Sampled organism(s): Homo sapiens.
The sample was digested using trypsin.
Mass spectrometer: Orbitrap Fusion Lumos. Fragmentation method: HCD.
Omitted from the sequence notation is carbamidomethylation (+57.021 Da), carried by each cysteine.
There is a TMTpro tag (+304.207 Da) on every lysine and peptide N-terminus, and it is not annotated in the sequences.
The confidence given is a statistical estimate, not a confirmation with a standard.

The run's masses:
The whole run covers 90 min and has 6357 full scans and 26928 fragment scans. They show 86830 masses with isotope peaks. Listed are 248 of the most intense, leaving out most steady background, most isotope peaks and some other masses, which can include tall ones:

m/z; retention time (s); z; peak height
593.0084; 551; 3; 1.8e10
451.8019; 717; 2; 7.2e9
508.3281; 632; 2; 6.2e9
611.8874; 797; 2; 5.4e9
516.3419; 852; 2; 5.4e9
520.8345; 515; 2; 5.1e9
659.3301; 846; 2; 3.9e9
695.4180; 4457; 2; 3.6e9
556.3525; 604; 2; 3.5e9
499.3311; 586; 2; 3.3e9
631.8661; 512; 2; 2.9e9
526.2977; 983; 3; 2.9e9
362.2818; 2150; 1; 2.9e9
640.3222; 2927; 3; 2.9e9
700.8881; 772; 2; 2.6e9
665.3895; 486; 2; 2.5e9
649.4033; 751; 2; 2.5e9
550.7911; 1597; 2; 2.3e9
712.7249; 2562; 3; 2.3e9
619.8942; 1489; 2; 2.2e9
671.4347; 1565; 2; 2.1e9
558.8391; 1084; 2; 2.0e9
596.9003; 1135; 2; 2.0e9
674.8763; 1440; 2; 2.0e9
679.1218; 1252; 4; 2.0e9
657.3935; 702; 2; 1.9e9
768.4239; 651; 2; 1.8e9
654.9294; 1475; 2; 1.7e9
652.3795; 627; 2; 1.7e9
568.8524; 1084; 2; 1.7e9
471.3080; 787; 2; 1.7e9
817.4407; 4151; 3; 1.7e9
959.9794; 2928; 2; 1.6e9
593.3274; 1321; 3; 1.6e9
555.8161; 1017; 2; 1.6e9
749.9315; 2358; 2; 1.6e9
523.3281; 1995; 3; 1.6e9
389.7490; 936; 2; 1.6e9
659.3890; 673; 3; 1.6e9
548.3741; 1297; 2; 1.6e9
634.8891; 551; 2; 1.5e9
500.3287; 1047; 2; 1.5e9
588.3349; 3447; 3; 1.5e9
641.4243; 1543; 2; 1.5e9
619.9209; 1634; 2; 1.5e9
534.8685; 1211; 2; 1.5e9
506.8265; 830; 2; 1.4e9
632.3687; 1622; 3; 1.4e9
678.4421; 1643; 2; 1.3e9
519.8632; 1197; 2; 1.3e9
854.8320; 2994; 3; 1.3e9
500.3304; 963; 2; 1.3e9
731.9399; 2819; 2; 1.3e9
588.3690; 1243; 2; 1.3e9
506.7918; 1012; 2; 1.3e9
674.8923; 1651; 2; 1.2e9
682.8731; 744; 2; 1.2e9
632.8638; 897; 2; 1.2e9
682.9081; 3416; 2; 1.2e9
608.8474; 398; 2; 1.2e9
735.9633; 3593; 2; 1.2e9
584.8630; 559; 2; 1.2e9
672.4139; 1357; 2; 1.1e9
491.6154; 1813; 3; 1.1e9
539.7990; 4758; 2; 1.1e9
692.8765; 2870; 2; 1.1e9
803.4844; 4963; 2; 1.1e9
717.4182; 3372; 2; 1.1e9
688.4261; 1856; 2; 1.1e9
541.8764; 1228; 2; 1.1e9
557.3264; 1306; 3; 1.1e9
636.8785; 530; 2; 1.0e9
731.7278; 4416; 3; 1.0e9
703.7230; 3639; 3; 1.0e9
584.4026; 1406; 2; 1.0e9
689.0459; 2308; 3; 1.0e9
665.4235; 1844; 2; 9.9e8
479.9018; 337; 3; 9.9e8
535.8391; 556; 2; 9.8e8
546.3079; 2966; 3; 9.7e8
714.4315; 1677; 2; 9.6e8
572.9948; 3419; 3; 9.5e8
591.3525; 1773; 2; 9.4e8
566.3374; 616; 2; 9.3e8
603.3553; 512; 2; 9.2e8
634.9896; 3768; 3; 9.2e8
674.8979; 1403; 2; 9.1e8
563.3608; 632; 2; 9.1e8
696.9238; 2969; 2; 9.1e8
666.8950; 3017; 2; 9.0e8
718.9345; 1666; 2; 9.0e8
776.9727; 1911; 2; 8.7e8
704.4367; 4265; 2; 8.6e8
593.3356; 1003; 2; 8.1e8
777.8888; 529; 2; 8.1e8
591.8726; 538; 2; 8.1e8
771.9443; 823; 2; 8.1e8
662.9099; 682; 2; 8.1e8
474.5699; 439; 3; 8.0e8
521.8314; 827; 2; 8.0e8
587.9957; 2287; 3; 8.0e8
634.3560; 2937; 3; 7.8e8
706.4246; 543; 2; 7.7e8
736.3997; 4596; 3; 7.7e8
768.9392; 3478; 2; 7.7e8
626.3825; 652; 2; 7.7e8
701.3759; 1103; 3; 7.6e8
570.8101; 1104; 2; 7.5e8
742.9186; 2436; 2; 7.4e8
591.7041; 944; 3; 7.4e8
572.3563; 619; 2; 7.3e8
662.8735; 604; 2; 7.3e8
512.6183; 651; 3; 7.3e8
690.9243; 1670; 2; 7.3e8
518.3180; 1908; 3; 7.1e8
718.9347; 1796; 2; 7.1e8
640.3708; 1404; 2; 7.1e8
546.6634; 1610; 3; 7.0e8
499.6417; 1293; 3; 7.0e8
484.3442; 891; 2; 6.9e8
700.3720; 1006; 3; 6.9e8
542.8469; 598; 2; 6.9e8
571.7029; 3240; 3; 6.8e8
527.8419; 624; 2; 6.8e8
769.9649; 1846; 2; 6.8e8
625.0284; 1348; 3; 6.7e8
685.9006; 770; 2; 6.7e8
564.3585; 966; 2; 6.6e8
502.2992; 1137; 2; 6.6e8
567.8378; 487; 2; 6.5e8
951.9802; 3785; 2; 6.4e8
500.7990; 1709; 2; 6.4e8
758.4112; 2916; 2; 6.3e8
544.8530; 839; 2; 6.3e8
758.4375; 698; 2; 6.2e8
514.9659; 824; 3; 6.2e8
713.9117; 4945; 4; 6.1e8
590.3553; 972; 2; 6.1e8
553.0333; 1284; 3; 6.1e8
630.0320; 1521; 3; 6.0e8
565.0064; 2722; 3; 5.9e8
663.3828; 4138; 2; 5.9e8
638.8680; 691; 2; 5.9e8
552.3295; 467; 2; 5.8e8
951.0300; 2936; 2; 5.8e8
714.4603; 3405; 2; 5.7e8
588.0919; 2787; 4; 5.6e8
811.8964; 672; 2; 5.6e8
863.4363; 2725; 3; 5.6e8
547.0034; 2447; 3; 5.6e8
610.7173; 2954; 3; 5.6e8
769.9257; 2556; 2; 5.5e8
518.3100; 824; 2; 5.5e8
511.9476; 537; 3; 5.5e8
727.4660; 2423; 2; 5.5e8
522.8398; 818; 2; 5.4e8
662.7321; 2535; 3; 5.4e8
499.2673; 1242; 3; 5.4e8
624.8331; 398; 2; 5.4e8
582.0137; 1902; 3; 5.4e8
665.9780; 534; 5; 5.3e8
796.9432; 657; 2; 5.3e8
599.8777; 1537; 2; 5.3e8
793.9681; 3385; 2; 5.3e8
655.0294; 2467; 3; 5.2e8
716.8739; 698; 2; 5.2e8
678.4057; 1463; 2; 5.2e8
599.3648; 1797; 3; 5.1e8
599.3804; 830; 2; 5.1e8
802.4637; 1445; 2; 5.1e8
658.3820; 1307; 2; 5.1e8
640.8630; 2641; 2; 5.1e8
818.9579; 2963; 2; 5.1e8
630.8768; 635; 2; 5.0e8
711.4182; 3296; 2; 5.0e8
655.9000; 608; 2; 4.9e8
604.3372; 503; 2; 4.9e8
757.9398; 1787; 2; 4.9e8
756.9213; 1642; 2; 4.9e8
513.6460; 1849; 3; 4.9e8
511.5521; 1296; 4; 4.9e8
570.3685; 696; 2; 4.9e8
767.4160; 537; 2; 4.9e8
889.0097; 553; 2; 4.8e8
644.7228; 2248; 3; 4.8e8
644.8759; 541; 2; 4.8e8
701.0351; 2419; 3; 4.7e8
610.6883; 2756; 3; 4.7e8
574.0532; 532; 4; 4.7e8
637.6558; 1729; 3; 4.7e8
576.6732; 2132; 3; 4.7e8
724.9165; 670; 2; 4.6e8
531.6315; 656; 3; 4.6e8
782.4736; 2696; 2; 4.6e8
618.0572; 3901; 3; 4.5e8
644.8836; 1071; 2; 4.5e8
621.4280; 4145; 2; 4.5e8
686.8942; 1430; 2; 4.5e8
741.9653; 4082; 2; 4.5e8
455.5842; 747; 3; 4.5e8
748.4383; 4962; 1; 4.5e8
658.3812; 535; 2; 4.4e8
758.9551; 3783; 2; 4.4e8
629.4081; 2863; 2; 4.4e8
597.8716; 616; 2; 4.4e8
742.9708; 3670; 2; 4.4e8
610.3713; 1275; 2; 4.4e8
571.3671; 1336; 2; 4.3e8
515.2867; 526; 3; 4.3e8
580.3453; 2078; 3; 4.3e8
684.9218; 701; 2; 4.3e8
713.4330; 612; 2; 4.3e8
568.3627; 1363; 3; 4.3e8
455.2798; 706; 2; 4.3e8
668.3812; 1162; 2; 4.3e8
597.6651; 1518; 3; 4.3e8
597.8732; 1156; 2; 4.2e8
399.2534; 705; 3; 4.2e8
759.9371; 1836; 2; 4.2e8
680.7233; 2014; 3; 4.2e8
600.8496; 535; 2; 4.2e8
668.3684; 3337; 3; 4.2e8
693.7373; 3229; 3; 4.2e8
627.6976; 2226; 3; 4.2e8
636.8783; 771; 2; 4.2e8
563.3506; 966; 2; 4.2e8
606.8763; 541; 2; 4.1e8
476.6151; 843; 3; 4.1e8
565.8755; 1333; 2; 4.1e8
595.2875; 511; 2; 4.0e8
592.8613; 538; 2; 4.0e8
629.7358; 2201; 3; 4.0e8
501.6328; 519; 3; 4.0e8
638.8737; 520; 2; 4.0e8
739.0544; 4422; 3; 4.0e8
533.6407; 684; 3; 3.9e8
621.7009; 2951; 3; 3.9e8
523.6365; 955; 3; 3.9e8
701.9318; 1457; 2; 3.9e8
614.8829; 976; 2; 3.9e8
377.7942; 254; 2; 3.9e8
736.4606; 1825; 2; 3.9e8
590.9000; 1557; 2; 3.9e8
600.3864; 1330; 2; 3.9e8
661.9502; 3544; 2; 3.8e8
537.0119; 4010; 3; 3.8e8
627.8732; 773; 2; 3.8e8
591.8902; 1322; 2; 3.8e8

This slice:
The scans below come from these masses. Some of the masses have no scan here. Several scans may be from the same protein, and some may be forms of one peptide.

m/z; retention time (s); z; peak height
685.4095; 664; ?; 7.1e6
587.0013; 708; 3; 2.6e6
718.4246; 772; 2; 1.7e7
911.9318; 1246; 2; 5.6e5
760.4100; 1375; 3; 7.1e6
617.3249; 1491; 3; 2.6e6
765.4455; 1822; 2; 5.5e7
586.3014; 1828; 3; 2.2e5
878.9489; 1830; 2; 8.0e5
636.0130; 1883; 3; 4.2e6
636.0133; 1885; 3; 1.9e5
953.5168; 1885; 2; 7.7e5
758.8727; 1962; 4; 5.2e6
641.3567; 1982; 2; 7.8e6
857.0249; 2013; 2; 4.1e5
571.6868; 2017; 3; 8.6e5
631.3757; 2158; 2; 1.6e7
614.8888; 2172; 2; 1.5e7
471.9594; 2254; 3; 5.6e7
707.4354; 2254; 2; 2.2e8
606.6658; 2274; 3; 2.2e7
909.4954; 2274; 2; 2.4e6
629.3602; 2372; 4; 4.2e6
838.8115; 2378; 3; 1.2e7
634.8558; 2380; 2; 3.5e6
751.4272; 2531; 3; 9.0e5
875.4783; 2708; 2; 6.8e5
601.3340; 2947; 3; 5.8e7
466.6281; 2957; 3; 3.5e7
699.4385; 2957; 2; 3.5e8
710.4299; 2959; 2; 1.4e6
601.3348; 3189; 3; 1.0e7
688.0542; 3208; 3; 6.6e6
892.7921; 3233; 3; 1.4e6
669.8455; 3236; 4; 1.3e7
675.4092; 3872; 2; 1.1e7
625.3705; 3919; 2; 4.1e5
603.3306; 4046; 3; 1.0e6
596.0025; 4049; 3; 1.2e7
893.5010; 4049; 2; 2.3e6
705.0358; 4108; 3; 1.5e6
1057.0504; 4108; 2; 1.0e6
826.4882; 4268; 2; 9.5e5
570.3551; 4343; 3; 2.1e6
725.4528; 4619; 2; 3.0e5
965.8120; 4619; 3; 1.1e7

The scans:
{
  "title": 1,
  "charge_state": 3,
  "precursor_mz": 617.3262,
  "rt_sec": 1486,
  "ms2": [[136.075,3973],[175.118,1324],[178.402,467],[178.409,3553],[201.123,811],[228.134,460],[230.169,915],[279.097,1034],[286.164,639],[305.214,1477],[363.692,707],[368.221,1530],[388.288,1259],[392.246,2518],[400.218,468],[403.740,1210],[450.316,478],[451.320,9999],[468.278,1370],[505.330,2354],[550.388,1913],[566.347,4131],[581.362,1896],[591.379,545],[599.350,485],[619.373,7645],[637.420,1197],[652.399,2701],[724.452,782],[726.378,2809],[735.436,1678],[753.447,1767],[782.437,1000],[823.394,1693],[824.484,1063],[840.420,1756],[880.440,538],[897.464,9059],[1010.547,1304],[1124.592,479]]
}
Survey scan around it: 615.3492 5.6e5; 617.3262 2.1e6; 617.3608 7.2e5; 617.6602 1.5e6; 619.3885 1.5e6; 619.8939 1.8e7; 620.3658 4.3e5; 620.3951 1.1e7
Fragment annotation:
y1 +K	451.32
y2 +D	566.35
y3 +C	726.38
y3++	363.69
y4 +N	840.42
b1 +S	392.25
b2 +L	505.33
b3 +N	619.37
b4 +Y	782.44
b5 +D	897.46
b6 +L	1010.55
b7 +N	1124.59
y4-NH3	823.39
b5-NH3	880.44
a3	591.38
int. LN	228.13
int. YD	279.10
immonium Y	136.08
intact tag	305.21
Proposed sequence: SLNYDLNCDK
Conf.: firm

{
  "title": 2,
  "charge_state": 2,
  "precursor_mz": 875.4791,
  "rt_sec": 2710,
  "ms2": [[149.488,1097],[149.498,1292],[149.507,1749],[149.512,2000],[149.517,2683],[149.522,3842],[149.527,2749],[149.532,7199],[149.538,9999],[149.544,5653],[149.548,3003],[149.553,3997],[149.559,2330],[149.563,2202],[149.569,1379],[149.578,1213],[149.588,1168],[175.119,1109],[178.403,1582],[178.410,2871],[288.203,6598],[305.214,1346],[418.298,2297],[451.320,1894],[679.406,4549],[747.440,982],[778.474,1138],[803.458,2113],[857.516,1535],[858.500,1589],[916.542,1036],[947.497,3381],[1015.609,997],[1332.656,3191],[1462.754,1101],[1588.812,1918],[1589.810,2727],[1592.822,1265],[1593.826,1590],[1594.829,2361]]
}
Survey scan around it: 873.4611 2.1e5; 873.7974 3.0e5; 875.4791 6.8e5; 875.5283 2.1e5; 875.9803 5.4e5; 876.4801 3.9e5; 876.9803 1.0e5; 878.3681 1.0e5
Fragment annotation:
y1 +R	175.12
y2 +I	288.20
y8	947.50
y13	1332.66
b1 +I	418.30
b6	803.46
b7 +L	916.54
b8 +V	1015.61
b12	1462.75
intact tag	305.21
Proposed sequence: IGGGVDLVTACDIR
Conf.: good

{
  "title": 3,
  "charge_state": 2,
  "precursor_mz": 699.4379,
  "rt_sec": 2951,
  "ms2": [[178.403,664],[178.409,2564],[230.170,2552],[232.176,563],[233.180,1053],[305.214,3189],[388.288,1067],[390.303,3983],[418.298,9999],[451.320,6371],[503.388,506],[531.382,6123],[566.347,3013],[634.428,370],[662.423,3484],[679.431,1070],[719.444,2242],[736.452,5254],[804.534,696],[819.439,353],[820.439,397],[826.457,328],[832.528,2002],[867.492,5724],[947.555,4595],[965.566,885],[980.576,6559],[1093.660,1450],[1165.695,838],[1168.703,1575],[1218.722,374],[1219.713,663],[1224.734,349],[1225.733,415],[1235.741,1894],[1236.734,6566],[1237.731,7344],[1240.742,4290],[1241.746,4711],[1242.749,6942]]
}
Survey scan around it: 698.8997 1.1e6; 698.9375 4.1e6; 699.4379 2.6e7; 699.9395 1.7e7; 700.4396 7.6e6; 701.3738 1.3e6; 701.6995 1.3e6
Fragment annotation:
y1 +K	451.32
y2 +D	566.35
y3 +L	679.43
y4 +G	736.45
y5 +M	867.49
y6 +I	980.58
b1 +I	418.30
b2 +I	531.38
b3 +M	662.42
b4 +G	719.44
b5 +L	832.53
b6 +D	947.56
a1	390.30
a2	503.39
a3	634.43
a5	804.53
intact tag	305.21
Proposed sequence: IIMGLDK
Conf.: firm

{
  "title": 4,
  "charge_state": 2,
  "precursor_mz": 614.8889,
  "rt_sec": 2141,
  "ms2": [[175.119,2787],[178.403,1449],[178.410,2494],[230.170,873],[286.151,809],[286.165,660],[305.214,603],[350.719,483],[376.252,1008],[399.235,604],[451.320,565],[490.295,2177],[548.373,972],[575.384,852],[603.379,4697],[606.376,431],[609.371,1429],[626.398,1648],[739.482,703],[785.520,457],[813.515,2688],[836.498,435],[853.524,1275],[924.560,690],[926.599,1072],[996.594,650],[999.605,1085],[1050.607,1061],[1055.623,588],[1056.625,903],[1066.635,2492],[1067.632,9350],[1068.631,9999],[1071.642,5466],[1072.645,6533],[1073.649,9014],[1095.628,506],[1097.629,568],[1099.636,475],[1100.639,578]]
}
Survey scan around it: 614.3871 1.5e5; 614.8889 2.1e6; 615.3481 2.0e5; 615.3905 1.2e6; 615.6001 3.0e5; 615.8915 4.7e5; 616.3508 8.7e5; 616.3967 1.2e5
Fragment annotation:
y1 +R	175.12
y5	626.40
y6 +L	739.48
y7 +N	853.52
b1 +A	376.25
b2 +N	490.30
b3 +L	603.38
b5 +PL	813.52
b6 +L	926.60
y2-NH3	286.15
y3-NH3	399.24
y5-NH3	609.37
y7-NH3	836.50
a3	575.38
a5	785.52
precursor-NH3++	606.38
intact tag	305.21
Proposed sequence: ANLPLLQR
Conf.: firm

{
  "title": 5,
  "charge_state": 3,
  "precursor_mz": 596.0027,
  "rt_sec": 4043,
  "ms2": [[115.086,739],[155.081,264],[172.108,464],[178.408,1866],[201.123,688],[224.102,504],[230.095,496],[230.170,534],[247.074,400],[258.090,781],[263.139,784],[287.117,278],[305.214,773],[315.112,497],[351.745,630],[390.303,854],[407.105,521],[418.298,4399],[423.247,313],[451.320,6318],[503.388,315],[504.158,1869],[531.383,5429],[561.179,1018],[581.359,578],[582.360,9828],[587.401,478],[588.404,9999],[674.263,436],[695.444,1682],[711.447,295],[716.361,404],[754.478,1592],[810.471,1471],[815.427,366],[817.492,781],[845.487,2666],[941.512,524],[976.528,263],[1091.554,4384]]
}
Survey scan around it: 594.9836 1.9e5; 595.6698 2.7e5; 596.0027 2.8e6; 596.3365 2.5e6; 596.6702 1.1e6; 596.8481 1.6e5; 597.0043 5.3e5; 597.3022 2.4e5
Fragment annotation:
y1 +K	451.32
y2 +M	582.36
y3 +I	695.44
y4 +D	810.47
y5 +M	941.51
b1 +L	418.30
b2 +L	531.38
b3 +G	588.40
b5 +PC	845.49
b6 +M	976.53
b7 +D	1091.55
a1	390.30
a2	503.39
a5	817.49
int. GP	155.08
int. PC-CO	230.10
int. MD	247.07
int. PC	258.09
int. GPC	315.11
int. CMD	407.11
int. PCMD	504.16
intact tag	305.21
Proposed sequence: LLGPCMDIMK
Conf.: firm

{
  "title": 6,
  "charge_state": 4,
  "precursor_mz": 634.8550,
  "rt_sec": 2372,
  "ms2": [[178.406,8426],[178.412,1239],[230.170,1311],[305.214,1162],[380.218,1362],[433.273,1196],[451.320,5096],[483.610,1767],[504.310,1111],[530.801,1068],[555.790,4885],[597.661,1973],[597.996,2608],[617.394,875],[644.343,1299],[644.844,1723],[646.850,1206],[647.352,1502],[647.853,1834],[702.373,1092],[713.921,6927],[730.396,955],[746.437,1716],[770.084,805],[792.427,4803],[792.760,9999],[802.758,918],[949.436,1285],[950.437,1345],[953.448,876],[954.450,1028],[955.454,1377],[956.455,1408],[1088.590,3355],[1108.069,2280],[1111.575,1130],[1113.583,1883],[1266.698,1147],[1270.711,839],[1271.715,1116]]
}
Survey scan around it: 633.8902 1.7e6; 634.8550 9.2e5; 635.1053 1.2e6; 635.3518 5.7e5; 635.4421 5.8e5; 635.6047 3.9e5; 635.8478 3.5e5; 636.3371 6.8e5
Fragment annotation:
y1 +K	451.32
y7++	530.80
y10++ +PLR	713.92
y14+++	597.66
b1 +Q	433.27
b2 +A	504.31
b3 +L	617.39
b4 +E	746.44
b11-NH3++	730.40
intact tag	305.21
y14+++ isotope	598.00
Proposed sequence: QALEGGIDPLRPPEANTK with a sodium ion in place of a proton (+21.982 Da); the site is not settled
Conf.: tentative

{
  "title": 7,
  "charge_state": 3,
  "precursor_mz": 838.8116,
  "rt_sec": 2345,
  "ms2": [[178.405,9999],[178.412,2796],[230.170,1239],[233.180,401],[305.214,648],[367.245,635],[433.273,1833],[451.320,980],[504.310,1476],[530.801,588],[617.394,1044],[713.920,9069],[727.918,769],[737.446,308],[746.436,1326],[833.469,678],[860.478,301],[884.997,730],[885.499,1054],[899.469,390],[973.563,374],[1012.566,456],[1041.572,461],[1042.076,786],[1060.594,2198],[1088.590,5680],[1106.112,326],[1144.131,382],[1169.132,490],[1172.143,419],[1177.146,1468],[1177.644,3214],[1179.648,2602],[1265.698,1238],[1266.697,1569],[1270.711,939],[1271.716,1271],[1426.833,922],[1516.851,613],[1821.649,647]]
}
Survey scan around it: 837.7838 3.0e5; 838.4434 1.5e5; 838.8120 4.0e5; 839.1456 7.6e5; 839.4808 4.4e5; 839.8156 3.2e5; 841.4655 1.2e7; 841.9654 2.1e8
Fragment annotation:
y1 +K	451.32
y4 +ANT	737.45
y7 +PPE	1060.59
y7++	530.80
y10 +PLR	1426.83
y10++	713.92
y14++	885.00
y17++ +ALE	1041.57
b1 +Q	433.27
b2 +A	504.31
b3 +L	617.39
b4 +E	746.44
b6 +GG	860.48
b7 +I	973.56
b8 +D	1088.59
b11++ +PLR	727.92
int. PLR	367.25
intact tag	305.21
y14++ isotope	885.50
y17++ isotope	1042.08
Proposed sequence: QALEGGIDPLRPPEANTK
Conf.: firm

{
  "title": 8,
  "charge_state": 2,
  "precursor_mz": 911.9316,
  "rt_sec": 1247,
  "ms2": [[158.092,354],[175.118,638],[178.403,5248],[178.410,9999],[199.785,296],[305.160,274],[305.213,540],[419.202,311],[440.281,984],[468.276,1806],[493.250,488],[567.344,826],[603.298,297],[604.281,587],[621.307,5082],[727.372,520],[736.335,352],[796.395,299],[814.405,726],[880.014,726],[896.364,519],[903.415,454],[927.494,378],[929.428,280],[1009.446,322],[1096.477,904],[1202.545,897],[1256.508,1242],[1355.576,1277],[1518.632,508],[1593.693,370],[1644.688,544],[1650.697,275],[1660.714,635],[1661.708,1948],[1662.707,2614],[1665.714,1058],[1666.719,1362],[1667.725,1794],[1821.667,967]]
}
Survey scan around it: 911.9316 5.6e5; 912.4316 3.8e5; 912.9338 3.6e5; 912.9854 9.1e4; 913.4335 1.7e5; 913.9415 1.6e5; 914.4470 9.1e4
Fragment annotation:
y1 +R	175.12
y4 +GNF	493.25
y5 +Q	621.31
y6 +D	736.34
y7 +C	896.36
y8 +I	1009.45
y9 +S	1096.48
y10 +C	1256.51
y11 +V	1355.58
b1 +Y	468.28
b2 +V	567.34
b3 +C	727.37
b4 +S	814.41
b5 +I	927.49
b7 +CD	1202.55
y1-NH3	158.09
y2-NH3	305.16
y3-NH3	419.20
y5-NH3	604.28
b4-H2O	796.40
a1	440.28
precursor-NH3++	903.42
intact tag	305.21
Proposed sequence: YVCSICDQGNFR
Conf.: firm

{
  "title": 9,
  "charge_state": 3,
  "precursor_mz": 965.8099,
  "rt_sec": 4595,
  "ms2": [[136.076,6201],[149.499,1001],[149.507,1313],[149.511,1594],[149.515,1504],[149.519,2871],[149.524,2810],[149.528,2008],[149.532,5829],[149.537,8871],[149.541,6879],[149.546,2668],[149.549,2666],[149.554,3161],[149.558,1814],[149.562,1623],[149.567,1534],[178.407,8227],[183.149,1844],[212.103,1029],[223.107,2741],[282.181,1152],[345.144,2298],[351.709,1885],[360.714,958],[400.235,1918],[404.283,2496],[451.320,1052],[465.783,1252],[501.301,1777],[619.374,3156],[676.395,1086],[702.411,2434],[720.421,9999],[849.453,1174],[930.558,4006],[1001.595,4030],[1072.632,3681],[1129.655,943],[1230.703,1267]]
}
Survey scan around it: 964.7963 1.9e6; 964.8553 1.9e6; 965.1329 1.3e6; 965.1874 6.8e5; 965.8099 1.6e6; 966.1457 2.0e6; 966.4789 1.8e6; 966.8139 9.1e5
Fragment annotation:
y2 +YY	345.14
b1 +V	404.28
b3 +SQ	619.37
b4 +T	720.42
b6 +PI	930.56
b7 +A	1001.60
b8 +A	1072.63
b9 +G	1129.66
b10 +T	1230.70
b4-H2O	702.41
int. PIA	282.18
immonium Y	136.08
Proposed sequence: VSQTPIAAGTGPNFSLSDLESSSYY
Conf.: good

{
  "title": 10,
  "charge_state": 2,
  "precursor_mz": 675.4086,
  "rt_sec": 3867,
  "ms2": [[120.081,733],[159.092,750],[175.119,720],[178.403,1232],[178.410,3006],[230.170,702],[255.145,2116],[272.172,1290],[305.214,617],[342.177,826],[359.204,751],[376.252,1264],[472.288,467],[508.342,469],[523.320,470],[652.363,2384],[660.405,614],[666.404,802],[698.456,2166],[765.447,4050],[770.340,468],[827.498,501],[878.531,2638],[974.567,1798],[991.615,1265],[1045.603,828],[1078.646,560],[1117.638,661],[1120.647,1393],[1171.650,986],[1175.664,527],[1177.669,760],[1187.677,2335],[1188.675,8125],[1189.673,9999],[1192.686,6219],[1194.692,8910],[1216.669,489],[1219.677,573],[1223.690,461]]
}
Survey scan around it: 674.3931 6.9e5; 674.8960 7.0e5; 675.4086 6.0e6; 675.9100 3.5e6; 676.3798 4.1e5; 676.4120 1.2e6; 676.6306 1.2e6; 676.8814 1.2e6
Fragment annotation:
y1 +R	175.12
y2 +P	272.17
y3 +S	359.20
y4 +L	472.29
y6 +LI	698.46
y7 +E	827.50
y8 +F	974.57
b1 +A	376.25
b2 +F	523.32
b3 +E	652.36
b4 +L	765.45
b5 +I	878.53
b6 +L	991.62
b7 +S	1078.65
y2-NH3	255.15
y3-NH3	342.18
precursor-H2O++	666.40
immonium F	120.08
intact tag	305.21
Proposed sequence: AFELILSPR
Conf.: firm

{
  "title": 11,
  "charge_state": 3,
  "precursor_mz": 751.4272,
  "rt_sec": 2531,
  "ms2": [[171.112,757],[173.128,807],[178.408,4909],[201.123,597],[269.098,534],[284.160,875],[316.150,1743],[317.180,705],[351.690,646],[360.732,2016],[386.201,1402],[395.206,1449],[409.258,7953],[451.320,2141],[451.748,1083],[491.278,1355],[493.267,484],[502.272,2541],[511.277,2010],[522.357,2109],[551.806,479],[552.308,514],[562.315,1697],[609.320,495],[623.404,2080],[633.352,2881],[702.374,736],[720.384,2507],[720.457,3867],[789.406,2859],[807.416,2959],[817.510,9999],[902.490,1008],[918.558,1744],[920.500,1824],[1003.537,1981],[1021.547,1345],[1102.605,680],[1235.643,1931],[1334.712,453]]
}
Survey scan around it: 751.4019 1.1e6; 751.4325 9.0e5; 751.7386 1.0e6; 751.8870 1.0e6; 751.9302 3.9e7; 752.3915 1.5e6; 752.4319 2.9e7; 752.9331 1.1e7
Fragment annotation:
y1 +K	451.32
y2 +A	522.36
y3 +T	623.40
y4 +P	720.46
y4++	360.73
y5 +P	817.51
y5++	409.26
y6 +T	918.56
b2 +AD	491.28
b3 +A	562.32
b4 +A	633.35
b5 +S	720.38
b6 +S	807.42
b7 +L	920.50
b8 +T	1021.55
b10 +VD	1235.64
b11 +V	1334.71
b5-H2O	702.37
b6-H2O	789.41
b7-H2O	902.49
b8-H2O	1003.54
b9-H2O	1102.61
int. SL-CO	173.13
int. SL	201.12
int. TVD	316.15
Proposed sequence: ADAASSLTVDVTPPTAK
Conf.: firm

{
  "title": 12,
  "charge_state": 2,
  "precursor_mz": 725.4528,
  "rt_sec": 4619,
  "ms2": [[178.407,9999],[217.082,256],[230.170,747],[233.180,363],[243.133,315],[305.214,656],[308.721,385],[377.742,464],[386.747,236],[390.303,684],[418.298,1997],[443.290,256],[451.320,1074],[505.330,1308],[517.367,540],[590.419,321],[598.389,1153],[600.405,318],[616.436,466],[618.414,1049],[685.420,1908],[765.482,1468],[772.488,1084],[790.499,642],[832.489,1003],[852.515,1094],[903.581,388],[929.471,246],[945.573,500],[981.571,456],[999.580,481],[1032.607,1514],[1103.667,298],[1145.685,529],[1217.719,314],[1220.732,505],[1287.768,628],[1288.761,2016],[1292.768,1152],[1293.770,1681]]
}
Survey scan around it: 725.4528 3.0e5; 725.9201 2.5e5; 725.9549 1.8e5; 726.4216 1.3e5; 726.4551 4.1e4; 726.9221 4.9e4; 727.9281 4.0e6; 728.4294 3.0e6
Fragment annotation:
y1 +K	451.32
y2 +F	598.39
y3 +S	685.42
y4 +F	832.49
y5 +L	945.57
y6 +S	1032.61
b1 +L	418.30
b2 +S	505.33
b3 +L	618.41
b4 +F	765.48
b5 +S	852.52
b6 +F	999.58
b3-H2O	600.41
b6-H2O	981.57
a1	390.30
a3	590.42
intact tag	305.21
Proposed sequence: LSLFSFK
Conf.: firm

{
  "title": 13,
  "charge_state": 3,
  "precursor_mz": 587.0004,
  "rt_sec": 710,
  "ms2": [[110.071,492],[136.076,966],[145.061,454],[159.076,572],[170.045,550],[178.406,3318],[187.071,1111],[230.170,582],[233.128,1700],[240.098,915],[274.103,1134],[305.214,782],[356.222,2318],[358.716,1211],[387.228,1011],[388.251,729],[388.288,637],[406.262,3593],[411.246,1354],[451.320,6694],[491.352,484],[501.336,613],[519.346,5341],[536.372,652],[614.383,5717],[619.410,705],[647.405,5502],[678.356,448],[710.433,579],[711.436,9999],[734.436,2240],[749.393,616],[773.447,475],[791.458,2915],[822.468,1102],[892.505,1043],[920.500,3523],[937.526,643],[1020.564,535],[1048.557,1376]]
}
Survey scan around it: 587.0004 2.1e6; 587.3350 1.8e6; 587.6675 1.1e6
Fragment annotation:
y1 +K	451.32
y2 +Y	614.38
y3 +P	711.44
y3++	356.22
b1 +T	406.26
b2 +I	519.35
b3 +Q	647.41
b4 +S	734.44
b5 +G	791.46
b6 +E	920.50
b7 +Q	1048.56
y4-NH3	822.47
b2-H2O	501.34
b5-H2O	773.45
a2	491.35
a3	619.41
a6	892.51
a7	1020.56
int. SG	145.06
int. GE-CO	159.08
int. GE	187.07
int. SGE	274.10
immonium Y	136.08
intact tag	305.21
Proposed sequence: TIQSGEQPYK
Conf.: firm

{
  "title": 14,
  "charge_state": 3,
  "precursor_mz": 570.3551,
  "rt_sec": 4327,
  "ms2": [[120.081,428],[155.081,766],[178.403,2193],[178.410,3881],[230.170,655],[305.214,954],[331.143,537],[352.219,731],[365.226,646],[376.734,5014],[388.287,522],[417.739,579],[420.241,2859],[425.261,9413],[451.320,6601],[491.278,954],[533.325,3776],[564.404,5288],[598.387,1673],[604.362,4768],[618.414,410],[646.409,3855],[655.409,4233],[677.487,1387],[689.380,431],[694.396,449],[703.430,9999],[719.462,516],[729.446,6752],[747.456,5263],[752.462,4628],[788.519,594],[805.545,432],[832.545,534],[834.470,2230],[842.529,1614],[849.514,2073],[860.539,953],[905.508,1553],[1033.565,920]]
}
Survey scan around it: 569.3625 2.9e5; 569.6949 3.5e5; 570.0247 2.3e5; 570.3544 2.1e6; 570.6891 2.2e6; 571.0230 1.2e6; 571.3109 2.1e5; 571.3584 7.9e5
Fragment annotation:
y1 +K	451.32
y2 +F	598.39
y3 +G	655.41
y4 +P	752.46
y4++	376.73
y5 +P	849.51
y5++	425.26
b1 +D	420.24
b2 +L	533.33
b3 +L	646.41
b4 +T	747.46
b5 +I	860.54
b4-H2O	729.45
b5-H2O	842.53
a3	618.41
a4	719.46
a5	832.55
int. PG	155.08
immonium F	120.08
intact tag	305.21
Proposed sequence: DLLTIPPGFK
Conf.: firm

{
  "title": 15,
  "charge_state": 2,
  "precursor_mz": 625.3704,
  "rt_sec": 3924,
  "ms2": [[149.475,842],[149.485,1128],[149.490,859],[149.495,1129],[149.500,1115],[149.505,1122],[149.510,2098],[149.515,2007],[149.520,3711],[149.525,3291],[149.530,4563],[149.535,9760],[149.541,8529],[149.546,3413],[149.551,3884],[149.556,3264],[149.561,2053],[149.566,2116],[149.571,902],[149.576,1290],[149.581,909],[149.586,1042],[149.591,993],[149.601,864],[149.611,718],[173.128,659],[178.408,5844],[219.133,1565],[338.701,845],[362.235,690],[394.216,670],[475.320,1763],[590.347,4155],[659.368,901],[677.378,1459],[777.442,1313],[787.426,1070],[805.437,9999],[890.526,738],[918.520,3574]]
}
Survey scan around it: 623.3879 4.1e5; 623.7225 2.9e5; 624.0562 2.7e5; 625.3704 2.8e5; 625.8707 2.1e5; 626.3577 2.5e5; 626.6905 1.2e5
Fragment annotation:
y2 +SL	219.13
b1 +G	362.24
b2 +L	475.32
b3 +D	590.35
b4 +S	677.38
b5 +Q	805.44
b6 +L	918.52
b4-H2O	659.37
b5-H2O	787.43
a5	777.44
a6	890.53
Proposed sequence: GLDSQLISL
Conf.: firm

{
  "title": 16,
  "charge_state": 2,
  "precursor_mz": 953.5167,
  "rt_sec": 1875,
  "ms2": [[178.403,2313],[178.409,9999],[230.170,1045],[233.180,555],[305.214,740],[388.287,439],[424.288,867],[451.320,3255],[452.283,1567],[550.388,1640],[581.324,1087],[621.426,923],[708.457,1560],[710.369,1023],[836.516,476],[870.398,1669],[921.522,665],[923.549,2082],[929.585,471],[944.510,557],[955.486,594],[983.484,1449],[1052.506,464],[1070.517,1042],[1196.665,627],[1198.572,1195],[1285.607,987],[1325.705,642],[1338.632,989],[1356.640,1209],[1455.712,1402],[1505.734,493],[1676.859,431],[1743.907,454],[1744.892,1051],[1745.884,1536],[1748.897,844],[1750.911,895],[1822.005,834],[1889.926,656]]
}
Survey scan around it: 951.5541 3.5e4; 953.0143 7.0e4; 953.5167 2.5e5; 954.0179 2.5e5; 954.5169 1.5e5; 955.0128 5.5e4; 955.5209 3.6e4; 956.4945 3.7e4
Fragment annotation:
y1 +K	451.32
y2 +V	550.39
y3 +A	621.43
y4 +S	708.46
y5 +Q	836.52
y6 +S	923.55
y8 +CI	1196.67
y9 +E	1325.71
b1 +F	452.28
b2 +E	581.32
b3 +E	710.37
b4 +C	870.40
b5 +I	983.48
b6 +S	1070.52
b7 +Q	1198.57
b8 +S	1285.61
b9 +A	1356.64
b10 +V	1455.71
b6-H2O	1052.51
b9-H2O	1338.63
a1	424.29
a5	955.49
precursor-H2O++	944.51
intact tag	305.21
Proposed sequence: FEECISQSAVK
Conf.: firm

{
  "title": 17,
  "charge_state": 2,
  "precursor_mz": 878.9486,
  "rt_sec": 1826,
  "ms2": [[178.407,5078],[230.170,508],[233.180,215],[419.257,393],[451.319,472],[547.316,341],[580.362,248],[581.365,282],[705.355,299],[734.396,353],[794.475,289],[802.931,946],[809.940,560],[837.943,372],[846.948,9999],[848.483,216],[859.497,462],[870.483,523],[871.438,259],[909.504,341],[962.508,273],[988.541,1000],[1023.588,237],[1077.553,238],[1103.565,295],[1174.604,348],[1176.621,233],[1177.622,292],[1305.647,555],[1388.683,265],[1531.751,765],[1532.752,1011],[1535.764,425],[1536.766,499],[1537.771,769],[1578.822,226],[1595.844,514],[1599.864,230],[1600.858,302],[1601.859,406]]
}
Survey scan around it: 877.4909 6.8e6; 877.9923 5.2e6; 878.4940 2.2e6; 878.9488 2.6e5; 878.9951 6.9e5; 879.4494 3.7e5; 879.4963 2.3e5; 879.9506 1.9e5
Fragment annotation:
y9	859.50
y10 +E	988.54
y11 +D	1103.57
y12 +A	1174.60
y13 +M	1305.65
b4-CH4SO	705.36
precursor-CH4SO++	846.95
Proposed sequence: M(+15.99)MADEALGSGLVSR
Conf.: good

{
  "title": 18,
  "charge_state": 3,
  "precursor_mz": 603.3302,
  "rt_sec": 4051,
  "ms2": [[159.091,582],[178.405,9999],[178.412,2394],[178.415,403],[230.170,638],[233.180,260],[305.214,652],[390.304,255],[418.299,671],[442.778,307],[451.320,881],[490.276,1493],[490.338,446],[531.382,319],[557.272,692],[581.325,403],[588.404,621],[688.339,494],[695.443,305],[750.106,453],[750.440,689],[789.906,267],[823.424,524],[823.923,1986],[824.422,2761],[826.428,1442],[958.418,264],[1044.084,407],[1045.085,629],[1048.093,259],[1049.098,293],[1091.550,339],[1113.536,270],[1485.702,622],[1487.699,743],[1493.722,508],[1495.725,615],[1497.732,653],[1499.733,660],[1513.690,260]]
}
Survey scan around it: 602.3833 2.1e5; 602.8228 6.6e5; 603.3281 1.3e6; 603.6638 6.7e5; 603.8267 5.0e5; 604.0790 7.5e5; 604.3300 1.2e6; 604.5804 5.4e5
Fragment annotation:
y1 +K	451.32
y3 +IM	695.44
b1 +L	418.30
b2 +L	531.38
b3 +G	588.40
b7	1113.54
a1	390.30
intact tag	305.21
Proposed sequence: LLGPCMDIMK, carrying a sodium ion in place of a proton (+21.982 Da) at an undetermined site
Conf.: tentative

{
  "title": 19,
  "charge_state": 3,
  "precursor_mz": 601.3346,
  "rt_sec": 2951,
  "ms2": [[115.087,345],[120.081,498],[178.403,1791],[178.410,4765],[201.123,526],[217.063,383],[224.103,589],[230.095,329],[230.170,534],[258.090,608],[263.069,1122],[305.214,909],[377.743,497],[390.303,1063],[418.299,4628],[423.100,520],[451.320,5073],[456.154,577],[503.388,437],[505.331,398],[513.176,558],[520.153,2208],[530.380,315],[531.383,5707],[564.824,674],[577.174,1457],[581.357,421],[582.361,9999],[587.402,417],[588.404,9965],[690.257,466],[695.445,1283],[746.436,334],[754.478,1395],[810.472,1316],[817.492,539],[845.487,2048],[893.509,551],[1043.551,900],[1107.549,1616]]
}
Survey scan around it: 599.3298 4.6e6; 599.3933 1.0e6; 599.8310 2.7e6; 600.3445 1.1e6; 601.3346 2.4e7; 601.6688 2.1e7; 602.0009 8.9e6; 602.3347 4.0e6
Compared with scan 5, the neutral mass is about 16.00 Da heavier. The peaks in common include scan 5's b1, b2, b3, b5, y1, y2, y3 and y4. Moved by the same mass: scan 5's b7 to 1107.55.
Fragment annotation:
y1 +K	451.32
y2 +M	582.36
y3 +I	695.45
y4 +D	810.47
b1 +L	418.30
b2 +L	531.38
b3 +G	588.40
b5 +PC	845.49
b7 +M(+15.99)D	1107.55
y5-CH4SO	893.51
b7-CH4SO	1043.55
a1	390.30
a2	503.39
a5	817.49
int. PC-CO	230.10
int. PC	258.09
int. M(+15.99)D	263.07
int. CM(+15.99)D	423.10
int. PCM(+15.99)D	520.15
intact tag	305.21
Proposed sequence: LLGPCM(+15.99)DIMK
Conf.: firm

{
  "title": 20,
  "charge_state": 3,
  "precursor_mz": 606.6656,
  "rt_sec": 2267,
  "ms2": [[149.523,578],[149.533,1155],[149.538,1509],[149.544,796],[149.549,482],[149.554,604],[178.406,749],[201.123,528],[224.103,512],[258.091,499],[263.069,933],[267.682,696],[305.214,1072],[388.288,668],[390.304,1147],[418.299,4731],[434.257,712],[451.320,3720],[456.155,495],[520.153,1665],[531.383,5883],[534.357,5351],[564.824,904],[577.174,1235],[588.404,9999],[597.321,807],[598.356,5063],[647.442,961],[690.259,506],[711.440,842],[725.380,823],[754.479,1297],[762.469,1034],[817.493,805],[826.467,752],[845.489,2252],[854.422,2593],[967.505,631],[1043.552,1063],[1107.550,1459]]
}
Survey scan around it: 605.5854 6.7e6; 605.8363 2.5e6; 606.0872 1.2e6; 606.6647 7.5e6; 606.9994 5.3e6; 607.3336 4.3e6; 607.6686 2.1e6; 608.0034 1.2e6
Relative to scan 19, the neutral mass is about 15.99 Da heavier. Recurring here: that scan's b1, b2, b3, b5, b7 and y1. Moved by the same mass: that scan's y2 to 598.36, y3 to 711.44, y4 to 826.47.
Fragment annotation:
y1 +K	451.32
y2 +M(+15.99)	598.36
y3 +I	711.44
y4 +D	826.47
b1 +L	418.30
b2 +L	531.38
b3 +G	588.40
b5 +PC	845.49
b7 +M(+15.99)D	1107.55
y2-CH4SO	534.36
y3-CH4SO	647.44
y4-CH4SO	762.47
b7-CH4SO	1043.55
a1	390.30
a5	817.49
int. PC	258.09
int. M(+15.99)D	263.07
int. PCM(+15.99)D	520.15
intact tag	305.21
Proposed sequence: LLGPCM(+15.99)DIM(+15.99)K
Conf.: firm

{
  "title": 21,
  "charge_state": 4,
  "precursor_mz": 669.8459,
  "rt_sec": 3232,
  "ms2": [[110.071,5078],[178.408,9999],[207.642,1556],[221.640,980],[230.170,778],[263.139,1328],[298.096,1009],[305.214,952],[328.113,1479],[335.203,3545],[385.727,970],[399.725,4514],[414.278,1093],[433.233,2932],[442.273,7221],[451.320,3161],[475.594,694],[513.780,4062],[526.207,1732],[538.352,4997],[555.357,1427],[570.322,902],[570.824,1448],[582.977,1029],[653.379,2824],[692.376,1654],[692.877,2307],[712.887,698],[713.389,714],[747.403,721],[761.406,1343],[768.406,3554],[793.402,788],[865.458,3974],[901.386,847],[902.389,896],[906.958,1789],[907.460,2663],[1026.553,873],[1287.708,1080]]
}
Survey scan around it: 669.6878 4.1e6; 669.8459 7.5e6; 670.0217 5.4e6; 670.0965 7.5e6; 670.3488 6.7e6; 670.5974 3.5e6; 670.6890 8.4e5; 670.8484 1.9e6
Fragment annotation:
y1 +K	451.32
y2 +S	538.35
y3 +D	653.38
y4 +N(+0.98)	768.41
y5 +P	865.46
y5++	433.23
b1 +H	442.27
b1++	221.64
b2 +L	555.36
b3++ +N	335.20
b4++ +E	399.73
b6 +ID	1026.55
b6++	513.78
b7++ +L	570.32
a1	414.28
int. HC	298.10
int. DPN(+0.98)	328.11
int. HCID	526.21
immonium H	110.07
intact tag	305.21
Proposed sequence: HLNEIDLFHCIDPN(+0.98)DSK
Conf.: firm

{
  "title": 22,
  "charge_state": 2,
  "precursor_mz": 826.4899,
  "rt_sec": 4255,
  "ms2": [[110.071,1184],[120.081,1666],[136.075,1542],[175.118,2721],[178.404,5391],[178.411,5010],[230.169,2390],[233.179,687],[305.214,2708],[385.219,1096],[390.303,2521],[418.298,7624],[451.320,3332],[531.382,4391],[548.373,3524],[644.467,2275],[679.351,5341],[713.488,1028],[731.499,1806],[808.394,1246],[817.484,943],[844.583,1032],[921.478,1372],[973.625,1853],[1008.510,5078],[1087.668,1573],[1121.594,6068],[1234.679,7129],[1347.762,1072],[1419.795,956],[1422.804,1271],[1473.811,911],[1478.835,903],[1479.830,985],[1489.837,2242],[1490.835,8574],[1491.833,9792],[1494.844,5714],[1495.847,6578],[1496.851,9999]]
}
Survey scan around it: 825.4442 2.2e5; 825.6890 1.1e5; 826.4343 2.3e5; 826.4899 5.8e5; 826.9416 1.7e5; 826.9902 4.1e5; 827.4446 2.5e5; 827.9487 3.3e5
Fragment annotation:
y1 +R	175.12
y6	679.35
y7 +E	808.39
y8 +L	921.48
y9 +S	1008.51
y10 +L	1121.59
y11 +I	1234.68
b1 +L	418.30
b2 +I	531.38
b3 +L	644.47
b4 +S	731.50
b5 +L	844.58
b6 +E	973.63
b8 +GG	1087.67
y3-NH3	385.22
b4-H2O	713.49
a1	390.30
precursor-H2O++	817.48
immonium Y	136.08
intact tag	305.21
Proposed sequence: LILSLEGGYNLR
Conf.: firm

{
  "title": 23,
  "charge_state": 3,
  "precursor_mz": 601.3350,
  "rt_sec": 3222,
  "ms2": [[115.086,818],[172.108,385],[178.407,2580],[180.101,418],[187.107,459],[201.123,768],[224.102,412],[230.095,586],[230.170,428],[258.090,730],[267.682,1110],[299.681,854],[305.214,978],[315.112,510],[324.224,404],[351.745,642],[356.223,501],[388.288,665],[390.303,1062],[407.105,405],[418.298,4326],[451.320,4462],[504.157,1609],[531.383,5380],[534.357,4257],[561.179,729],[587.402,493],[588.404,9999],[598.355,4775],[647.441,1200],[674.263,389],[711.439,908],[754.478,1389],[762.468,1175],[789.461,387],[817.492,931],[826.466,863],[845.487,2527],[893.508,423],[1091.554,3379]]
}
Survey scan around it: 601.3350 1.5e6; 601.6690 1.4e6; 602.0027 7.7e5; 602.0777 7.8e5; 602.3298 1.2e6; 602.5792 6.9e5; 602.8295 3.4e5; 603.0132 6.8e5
Same precursor as scan 19, but 5 min later. A modification may sit on another residue here, which would move the fragments between the two sites. The peaks in common include scan 19's b1, b2, b3, b5 and y1.
Fragment annotation:
y1 +K	451.32
y2 +M(+15.99)	598.36
y2++	299.68
y3 +I	711.44
y3++	356.22
y4 +D	826.47
b1 +L	418.30
b2 +L	531.38
b3 +G	588.40
b5 +PC	845.49
b7 +MD	1091.55
y2-CH4SO	534.36
y2-CH4SO++	267.68
y3-CH4SO	647.44
y3-CH4SO++	324.22
y4-CH4SO	762.47
y5-CH4SO	893.51
a1	390.30
a5	817.49
int. PC-CO	230.10
int. PC	258.09
int. GPC	315.11
int. CMD	407.11
int. PCMD	504.16
intact tag	305.21
Proposed sequence: LLGPCMDIM(+15.99)K
Conf.: firm

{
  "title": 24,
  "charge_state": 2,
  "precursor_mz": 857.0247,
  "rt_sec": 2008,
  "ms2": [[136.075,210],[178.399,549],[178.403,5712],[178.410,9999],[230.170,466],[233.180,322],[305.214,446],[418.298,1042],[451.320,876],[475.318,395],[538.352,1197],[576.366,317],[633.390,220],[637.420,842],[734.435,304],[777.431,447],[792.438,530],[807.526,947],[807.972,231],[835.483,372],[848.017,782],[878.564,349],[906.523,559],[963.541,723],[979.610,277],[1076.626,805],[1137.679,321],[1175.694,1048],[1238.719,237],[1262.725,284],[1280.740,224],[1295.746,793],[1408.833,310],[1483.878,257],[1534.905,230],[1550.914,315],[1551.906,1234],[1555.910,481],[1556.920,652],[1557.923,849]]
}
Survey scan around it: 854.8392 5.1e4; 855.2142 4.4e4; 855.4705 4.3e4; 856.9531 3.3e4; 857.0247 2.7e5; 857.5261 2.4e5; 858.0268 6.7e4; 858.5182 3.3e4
Fragment annotation:
y1 +K	451.32
y2 +S	538.35
y3 +V	637.42
y5 +GL	807.53
y6 +A	878.56
y7 +T	979.61
y9 +GT	1137.68
y10 +T	1238.72
y11 +G	1295.75
b1 +L	418.30
b2 +G	475.32
b3 +T	576.37
b4 +G	633.39
b5 +T	734.44
b6 +T	835.48
b7 +A	906.52
b8 +G	963.54
b9 +L	1076.63
b10 +V	1175.69
b11 +S	1262.73
precursor-H2O++	848.02
intact tag	305.21
Proposed sequence: LGTGTTAGLVSK
Conf.: firm

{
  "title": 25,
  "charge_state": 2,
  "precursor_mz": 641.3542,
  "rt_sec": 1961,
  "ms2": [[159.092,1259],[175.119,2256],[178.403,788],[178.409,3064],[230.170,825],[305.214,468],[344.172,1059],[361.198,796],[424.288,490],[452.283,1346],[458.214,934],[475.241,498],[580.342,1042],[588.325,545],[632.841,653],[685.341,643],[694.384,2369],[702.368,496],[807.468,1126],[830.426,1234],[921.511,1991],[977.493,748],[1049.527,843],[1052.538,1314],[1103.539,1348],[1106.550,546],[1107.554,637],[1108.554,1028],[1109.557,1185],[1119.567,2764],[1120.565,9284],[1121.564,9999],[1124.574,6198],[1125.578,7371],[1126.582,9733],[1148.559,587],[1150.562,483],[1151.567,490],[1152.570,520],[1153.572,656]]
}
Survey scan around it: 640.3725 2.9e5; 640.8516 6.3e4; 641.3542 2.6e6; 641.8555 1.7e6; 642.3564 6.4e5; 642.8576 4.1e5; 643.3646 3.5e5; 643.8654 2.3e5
Fragment annotation:
y1 +R	175.12
y2 +W	361.20
y3 +N	475.24
y4 +L	588.33
y5 +N	702.37
y6 +Q	830.43
b1 +F	452.28
b2 +Q	580.34
b3 +N	694.38
b4 +L	807.47
b5 +N	921.51
y2-NH3	344.17
y3-NH3	458.21
y5-NH3	685.34
a1	424.29
precursor-NH3++	632.84
immonium W	159.09
intact tag	305.21
Proposed sequence: FQNLNWR
Conf.: firm

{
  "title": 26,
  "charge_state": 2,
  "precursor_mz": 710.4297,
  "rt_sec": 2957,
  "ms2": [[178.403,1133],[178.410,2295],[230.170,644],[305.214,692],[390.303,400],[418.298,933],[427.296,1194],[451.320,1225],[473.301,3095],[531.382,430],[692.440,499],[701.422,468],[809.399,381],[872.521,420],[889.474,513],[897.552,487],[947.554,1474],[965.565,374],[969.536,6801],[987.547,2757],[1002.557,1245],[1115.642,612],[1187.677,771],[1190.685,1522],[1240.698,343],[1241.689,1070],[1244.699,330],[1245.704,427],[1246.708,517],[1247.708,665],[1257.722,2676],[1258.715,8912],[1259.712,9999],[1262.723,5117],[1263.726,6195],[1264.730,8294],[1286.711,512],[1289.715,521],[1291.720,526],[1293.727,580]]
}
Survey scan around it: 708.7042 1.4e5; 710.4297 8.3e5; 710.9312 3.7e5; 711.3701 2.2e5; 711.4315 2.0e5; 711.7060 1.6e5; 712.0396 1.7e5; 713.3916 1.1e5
Compared with scan 3, this peptide measures about 21.98 Da heavier. The peaks in common include scan 3's b1, b2 and y1. Shifted by that mass: scan 3's b6 to 969.54, y5 to 889.47, y6 to 1002.56.
Fragment annotation:
y1 +K	451.32
y5	889.47
y6 +I	1002.56
b1 +I	418.30
b2 +I	531.38
b6	969.54
a1	390.30
intact tag	305.21
Proposed sequence: IIMGLDK plus a sodium ion in place of a proton (+21.982 Da), site not determined
Conf.: good

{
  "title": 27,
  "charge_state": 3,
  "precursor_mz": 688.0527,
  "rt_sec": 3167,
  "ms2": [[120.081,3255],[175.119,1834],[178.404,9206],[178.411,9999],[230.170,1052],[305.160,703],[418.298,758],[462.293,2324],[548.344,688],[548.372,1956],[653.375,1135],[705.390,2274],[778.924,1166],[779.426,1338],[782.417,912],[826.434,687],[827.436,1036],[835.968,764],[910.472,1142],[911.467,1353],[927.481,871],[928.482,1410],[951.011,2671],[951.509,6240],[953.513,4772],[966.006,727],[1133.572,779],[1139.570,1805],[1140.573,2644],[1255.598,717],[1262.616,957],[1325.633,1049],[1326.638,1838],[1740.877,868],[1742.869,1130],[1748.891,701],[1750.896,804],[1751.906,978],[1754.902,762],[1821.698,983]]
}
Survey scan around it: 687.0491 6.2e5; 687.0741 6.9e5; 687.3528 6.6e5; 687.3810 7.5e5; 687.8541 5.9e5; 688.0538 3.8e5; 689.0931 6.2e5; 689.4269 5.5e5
Fragment annotation:
y1 +R	175.12
y5	653.38
y6 +E	782.42
y7 +E	911.47
y9 +VE	1139.57
y11 +AD	1325.63
b3++ +KAD	462.29
b7++	705.39
b8++ +F	778.92
y2-NH3	305.16
immonium F	120.08
b8++ isotope	779.43
Proposed sequence: KADVEEEFLAFR
Conf.: firm

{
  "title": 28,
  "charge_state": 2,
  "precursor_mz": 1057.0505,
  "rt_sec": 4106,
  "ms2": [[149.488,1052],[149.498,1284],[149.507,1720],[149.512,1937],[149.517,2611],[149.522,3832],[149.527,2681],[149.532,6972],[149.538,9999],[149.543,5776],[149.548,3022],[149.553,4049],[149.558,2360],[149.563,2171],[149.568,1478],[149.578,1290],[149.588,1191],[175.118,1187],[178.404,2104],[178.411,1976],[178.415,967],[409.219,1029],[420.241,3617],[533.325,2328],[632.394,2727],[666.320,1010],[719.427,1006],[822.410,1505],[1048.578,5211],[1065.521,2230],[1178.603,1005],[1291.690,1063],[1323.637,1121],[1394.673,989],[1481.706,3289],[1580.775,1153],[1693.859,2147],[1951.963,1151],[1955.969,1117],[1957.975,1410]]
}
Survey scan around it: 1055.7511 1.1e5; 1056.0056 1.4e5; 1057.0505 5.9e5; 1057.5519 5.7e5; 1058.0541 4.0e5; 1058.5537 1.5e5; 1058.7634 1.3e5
Fragment annotation:
y1 +R	175.12
y3 +YA	409.22
y6 +GAE	666.32
y8 +GV	822.41
y10 +LL	1048.58
y12 +CD	1323.64
y13 +A	1394.67
y14 +S	1481.71
y15 +V	1580.78
y16 +L	1693.86
b1 +D	420.24
b2 +L	533.33
b3 +V	632.39
b4 +S	719.43
b7 +ACD	1065.52
b8 +L	1178.60
b9 +L	1291.69
Proposed sequence: DLVSACDLLGVGAEYAR
Conf.: firm

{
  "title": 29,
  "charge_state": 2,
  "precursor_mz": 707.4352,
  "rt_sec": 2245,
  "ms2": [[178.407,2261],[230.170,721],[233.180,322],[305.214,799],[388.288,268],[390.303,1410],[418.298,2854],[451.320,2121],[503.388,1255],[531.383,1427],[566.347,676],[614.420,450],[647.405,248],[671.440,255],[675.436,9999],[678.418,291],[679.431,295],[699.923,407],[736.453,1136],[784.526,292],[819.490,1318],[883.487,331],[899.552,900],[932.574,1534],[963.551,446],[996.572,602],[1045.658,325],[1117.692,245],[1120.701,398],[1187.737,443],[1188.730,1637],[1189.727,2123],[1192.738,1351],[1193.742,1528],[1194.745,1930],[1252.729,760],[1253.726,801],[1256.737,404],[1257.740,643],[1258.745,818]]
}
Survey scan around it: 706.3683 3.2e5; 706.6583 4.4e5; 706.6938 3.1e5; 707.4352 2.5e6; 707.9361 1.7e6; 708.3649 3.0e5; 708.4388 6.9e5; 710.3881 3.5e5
Compared with scan 3, the neutral mass is about 15.99 Da heavier. Recurring here: scan 3's b1, b2, y1, y2, y3 and y4. Shifted by that mass: scan 3's b3 to 678.42, b6 to 963.55, y5 to 883.49, y6 to 996.57.
Fragment annotation:
y1 +K	451.32
y2 +D	566.35
y3 +L	679.43
y4 +G	736.45
y5 +M(+15.99)	883.49
y6 +I	996.57
b1 +I	418.30
b2 +I	531.38
b3 +M(+15.99)	678.42
b6 +GLD	963.55
y5-CH4SO	819.49
y6-CH4SO	932.57
b3-CH4SO	614.42
b4-CH4SO	671.44
b5-CH4SO	784.53
b6-CH4SO	899.55
a1	390.30
a2	503.39
precursor-CH4SO++	675.44
intact tag	305.21
Proposed sequence: IIM(+15.99)GLDK
Conf.: firm

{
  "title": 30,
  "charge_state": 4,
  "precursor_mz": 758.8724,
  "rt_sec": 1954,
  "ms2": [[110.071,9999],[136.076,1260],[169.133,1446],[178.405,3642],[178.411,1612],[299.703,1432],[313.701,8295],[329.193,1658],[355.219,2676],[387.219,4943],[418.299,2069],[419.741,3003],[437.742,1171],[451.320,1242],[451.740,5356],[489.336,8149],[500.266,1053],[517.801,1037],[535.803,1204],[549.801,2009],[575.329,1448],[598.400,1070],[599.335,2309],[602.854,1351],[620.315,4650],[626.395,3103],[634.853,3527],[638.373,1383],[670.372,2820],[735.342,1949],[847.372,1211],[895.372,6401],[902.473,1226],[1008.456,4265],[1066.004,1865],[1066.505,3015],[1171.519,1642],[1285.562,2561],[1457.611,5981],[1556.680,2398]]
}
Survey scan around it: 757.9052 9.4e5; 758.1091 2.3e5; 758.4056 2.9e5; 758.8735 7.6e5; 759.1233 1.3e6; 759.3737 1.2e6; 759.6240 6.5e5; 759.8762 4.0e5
Fragment annotation:
y3 +GPR	329.19
y5 +YQ	620.32
y6 +D	735.34
y7 +C	895.37
y8 +L	1008.46
y9 +Y	1171.52
y10 +N	1285.56
y12 +GD	1457.61
y13 +V	1556.68
y14++ +H	847.37
y19++	1066.00
b1 +L	418.30
b2 +A	489.34
b3 +H	626.40
b3++	313.70
b4++ +M(+15.99)	387.22
b5 +E	902.47
b5++	451.74
b6++ +P	500.27
b7++ +V	549.80
b8++ +V	599.34
b9++ +A	634.85
b10++ +A	670.37
a3	598.40
int. PVVAAH	575.33
immonium H	110.07
immonium Y	136.08
y19++ isotope	1066.51
Proposed sequence: LAHM(+15.99)EPVVAAHVGDNYLCDYQGPR
Conf.: firm

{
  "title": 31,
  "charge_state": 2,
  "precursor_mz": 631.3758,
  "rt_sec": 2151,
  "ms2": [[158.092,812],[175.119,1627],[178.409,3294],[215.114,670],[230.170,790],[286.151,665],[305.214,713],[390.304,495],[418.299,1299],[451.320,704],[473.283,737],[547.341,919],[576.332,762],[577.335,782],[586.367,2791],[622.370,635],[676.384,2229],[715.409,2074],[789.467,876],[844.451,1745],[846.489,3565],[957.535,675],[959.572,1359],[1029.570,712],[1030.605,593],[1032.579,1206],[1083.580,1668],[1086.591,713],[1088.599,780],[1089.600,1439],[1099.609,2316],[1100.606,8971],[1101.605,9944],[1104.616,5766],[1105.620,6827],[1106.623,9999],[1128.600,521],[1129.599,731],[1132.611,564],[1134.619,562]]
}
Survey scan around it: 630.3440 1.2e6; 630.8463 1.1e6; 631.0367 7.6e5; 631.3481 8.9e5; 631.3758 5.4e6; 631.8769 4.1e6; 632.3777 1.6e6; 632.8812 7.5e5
Fragment annotation:
y1 +R	175.12
y5	473.28
y6 +L	586.37
y7 +E	715.41
y8 +E	844.45
b1 +L	418.30
b2 +E	547.34
b3 +E	676.38
b4 +L	789.47
b5 +G	846.49
b6 +L	959.57
b7 +A	1030.61
y1-NH3	158.09
y2-NH3	215.11
y3-NH3	286.15
a1	390.30
precursor-H2O++	622.37
intact tag	305.21
Proposed sequence: LEELGLAGR
Conf.: firm

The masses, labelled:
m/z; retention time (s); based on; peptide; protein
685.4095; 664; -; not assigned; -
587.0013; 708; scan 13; TIQSGEQPYK; NDUFS5
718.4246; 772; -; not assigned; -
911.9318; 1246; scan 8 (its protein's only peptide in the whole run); YVCSICDQGNFR; ZBTB1 (rests on one peptide)
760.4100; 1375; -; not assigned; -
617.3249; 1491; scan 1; SLNYDLNCDK; MFN2
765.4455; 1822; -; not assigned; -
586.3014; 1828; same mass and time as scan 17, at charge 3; M(+15.99)MADEALGSGLVSR; ECH1
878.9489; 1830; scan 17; M(+15.99)MADEALGSGLVSR; ECH1
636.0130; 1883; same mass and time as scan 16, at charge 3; FEECISQSAVK; MFN2 (or a close relative)
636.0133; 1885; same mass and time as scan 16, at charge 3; FEECISQSAVK; MFN2 (or a close relative)
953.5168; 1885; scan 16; FEECISQSAVK; MFN2 (or a close relative)
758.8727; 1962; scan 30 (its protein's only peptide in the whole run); LAHM(+15.99)EPVVAAHVGDNYLCDYQGPR; HDHD3 (rests on one peptide)
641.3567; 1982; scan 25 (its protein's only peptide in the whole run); FQNLNWR; OGFR (rests on one peptide)
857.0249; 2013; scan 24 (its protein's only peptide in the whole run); LGTGTTAGLVSK; ASH1L (rests on one peptide)
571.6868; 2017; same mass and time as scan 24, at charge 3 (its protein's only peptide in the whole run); LGTGTTAGLVSK; ASH1L (rests on one peptide)
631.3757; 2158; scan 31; LEELGLAGR; HDAC6
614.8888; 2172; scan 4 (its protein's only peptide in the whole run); ANLPLLQR; CBFA2T2 (or a close relative) (rests on one peptide)
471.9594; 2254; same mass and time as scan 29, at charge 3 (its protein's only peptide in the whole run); IIM(+15.99)GLDK; NCBP2 (rests on one peptide)
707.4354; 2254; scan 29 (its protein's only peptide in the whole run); IIM(+15.99)GLDK; NCBP2 (rests on one peptide)
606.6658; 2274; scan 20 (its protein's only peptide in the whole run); LLGPCM(+15.99)DIM(+15.99)K; PRKAR2A (rests on one peptide)
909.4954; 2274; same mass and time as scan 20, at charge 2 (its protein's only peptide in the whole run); LLGPCM(+15.99)DIM(+15.99)K; PRKAR2A (rests on one peptide)
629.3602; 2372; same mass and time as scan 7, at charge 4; QALEGGIDPLRPPEANTK; RCOR2
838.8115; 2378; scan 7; QALEGGIDPLRPPEANTK; RCOR2
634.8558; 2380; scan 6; QALEGGIDPLRPPEANTK + a sodium ion in place of a proton (+21.982 Da) (site open) (only a guess); RCOR2, if the peptide is right
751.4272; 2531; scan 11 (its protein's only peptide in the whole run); ADAASSLTVDVTPPTAK; GORASP2 (rests on one peptide)
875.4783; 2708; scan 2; IGGGVDLVTACDIR; ECH1
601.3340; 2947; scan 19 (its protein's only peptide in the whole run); LLGPCM(+15.99)DIMK; PRKAR2A (rests on one peptide)
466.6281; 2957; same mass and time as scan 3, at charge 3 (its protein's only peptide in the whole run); IIMGLDK; NCBP2 (rests on one peptide)
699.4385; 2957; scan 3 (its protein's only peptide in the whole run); IIMGLDK; NCBP2 (rests on one peptide)
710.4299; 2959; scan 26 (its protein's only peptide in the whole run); IIMGLDK with a sodium ion in place of a proton (+21.982 Da) (unlocalised); NCBP2 (rests on one peptide)
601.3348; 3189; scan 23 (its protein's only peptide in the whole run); LLGPCMDIM(+15.99)K; PRKAR2A (rests on one peptide)
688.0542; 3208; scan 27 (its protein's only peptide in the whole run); KADVEEEFLAFR; MKI67 (rests on one peptide)
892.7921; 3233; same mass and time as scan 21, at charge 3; HLNEIDLFHCIDPN(+0.98)DSK; PTGES3
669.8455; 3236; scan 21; HLNEIDLFHCIDPN(+0.98)DSK; PTGES3
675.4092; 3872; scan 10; AFELILSPR; STMN1
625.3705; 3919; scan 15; GLDSQLISL; RCOR2
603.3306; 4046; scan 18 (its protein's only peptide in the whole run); LLGPCMDIMK and a sodium ion in place of a proton (+21.982 Da), position not fixed by the fragments (only a guess); PRKAR2A, if the peptide is right (rests on one peptide)
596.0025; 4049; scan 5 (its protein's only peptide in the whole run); LLGPCMDIMK; PRKAR2A (rests on one peptide)
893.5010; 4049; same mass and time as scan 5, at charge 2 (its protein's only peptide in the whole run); LLGPCMDIMK; PRKAR2A (rests on one peptide)
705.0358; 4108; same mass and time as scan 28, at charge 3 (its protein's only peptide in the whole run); DLVSACDLLGVGAEYAR; MAU2 (rests on one peptide)
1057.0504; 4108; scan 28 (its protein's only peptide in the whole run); DLVSACDLLGVGAEYAR; MAU2 (rests on one peptide)
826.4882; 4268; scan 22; LILSLEGGYNLR; HDAC6
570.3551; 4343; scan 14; DLLTIPPGFK; SKIC2
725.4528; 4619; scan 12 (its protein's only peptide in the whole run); LSLFSFK; NR4A2 (rests on one peptide)
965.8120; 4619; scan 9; VSQTPIAAGTGPNFSLSDLESSSYY; NFIA

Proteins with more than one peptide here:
- Scans 1 and 16: 2 peptides of Mitofusin-2 (MFN2, O95140). These scans cover residues 345-355 and 523-532 of its 757 residues. 1 of the peptides could also come from a close relative.
- Scans 2 and 17: 2 peptides of Delta(3,5)-Delta(2,4)-dienoyl-CoA isomerase, mitochondrial (ECH1, Q13011). These scans cover residues 172-185 and 232-245 of its 328 residues.
- Scans 7 and 15: 2 peptides of REST corepressor 2 (RCOR2, Q8IZ40). These scans cover residues 286-294 and 310-327 of its 523 residues. Scan 6 may belong here too.
- Scans 22 and 31: 2 peptides of Protein deacetylase HDAC6 (HDAC6, Q9UBN7). These scans cover residues 378-389 and 514-522 of its 1215 residues.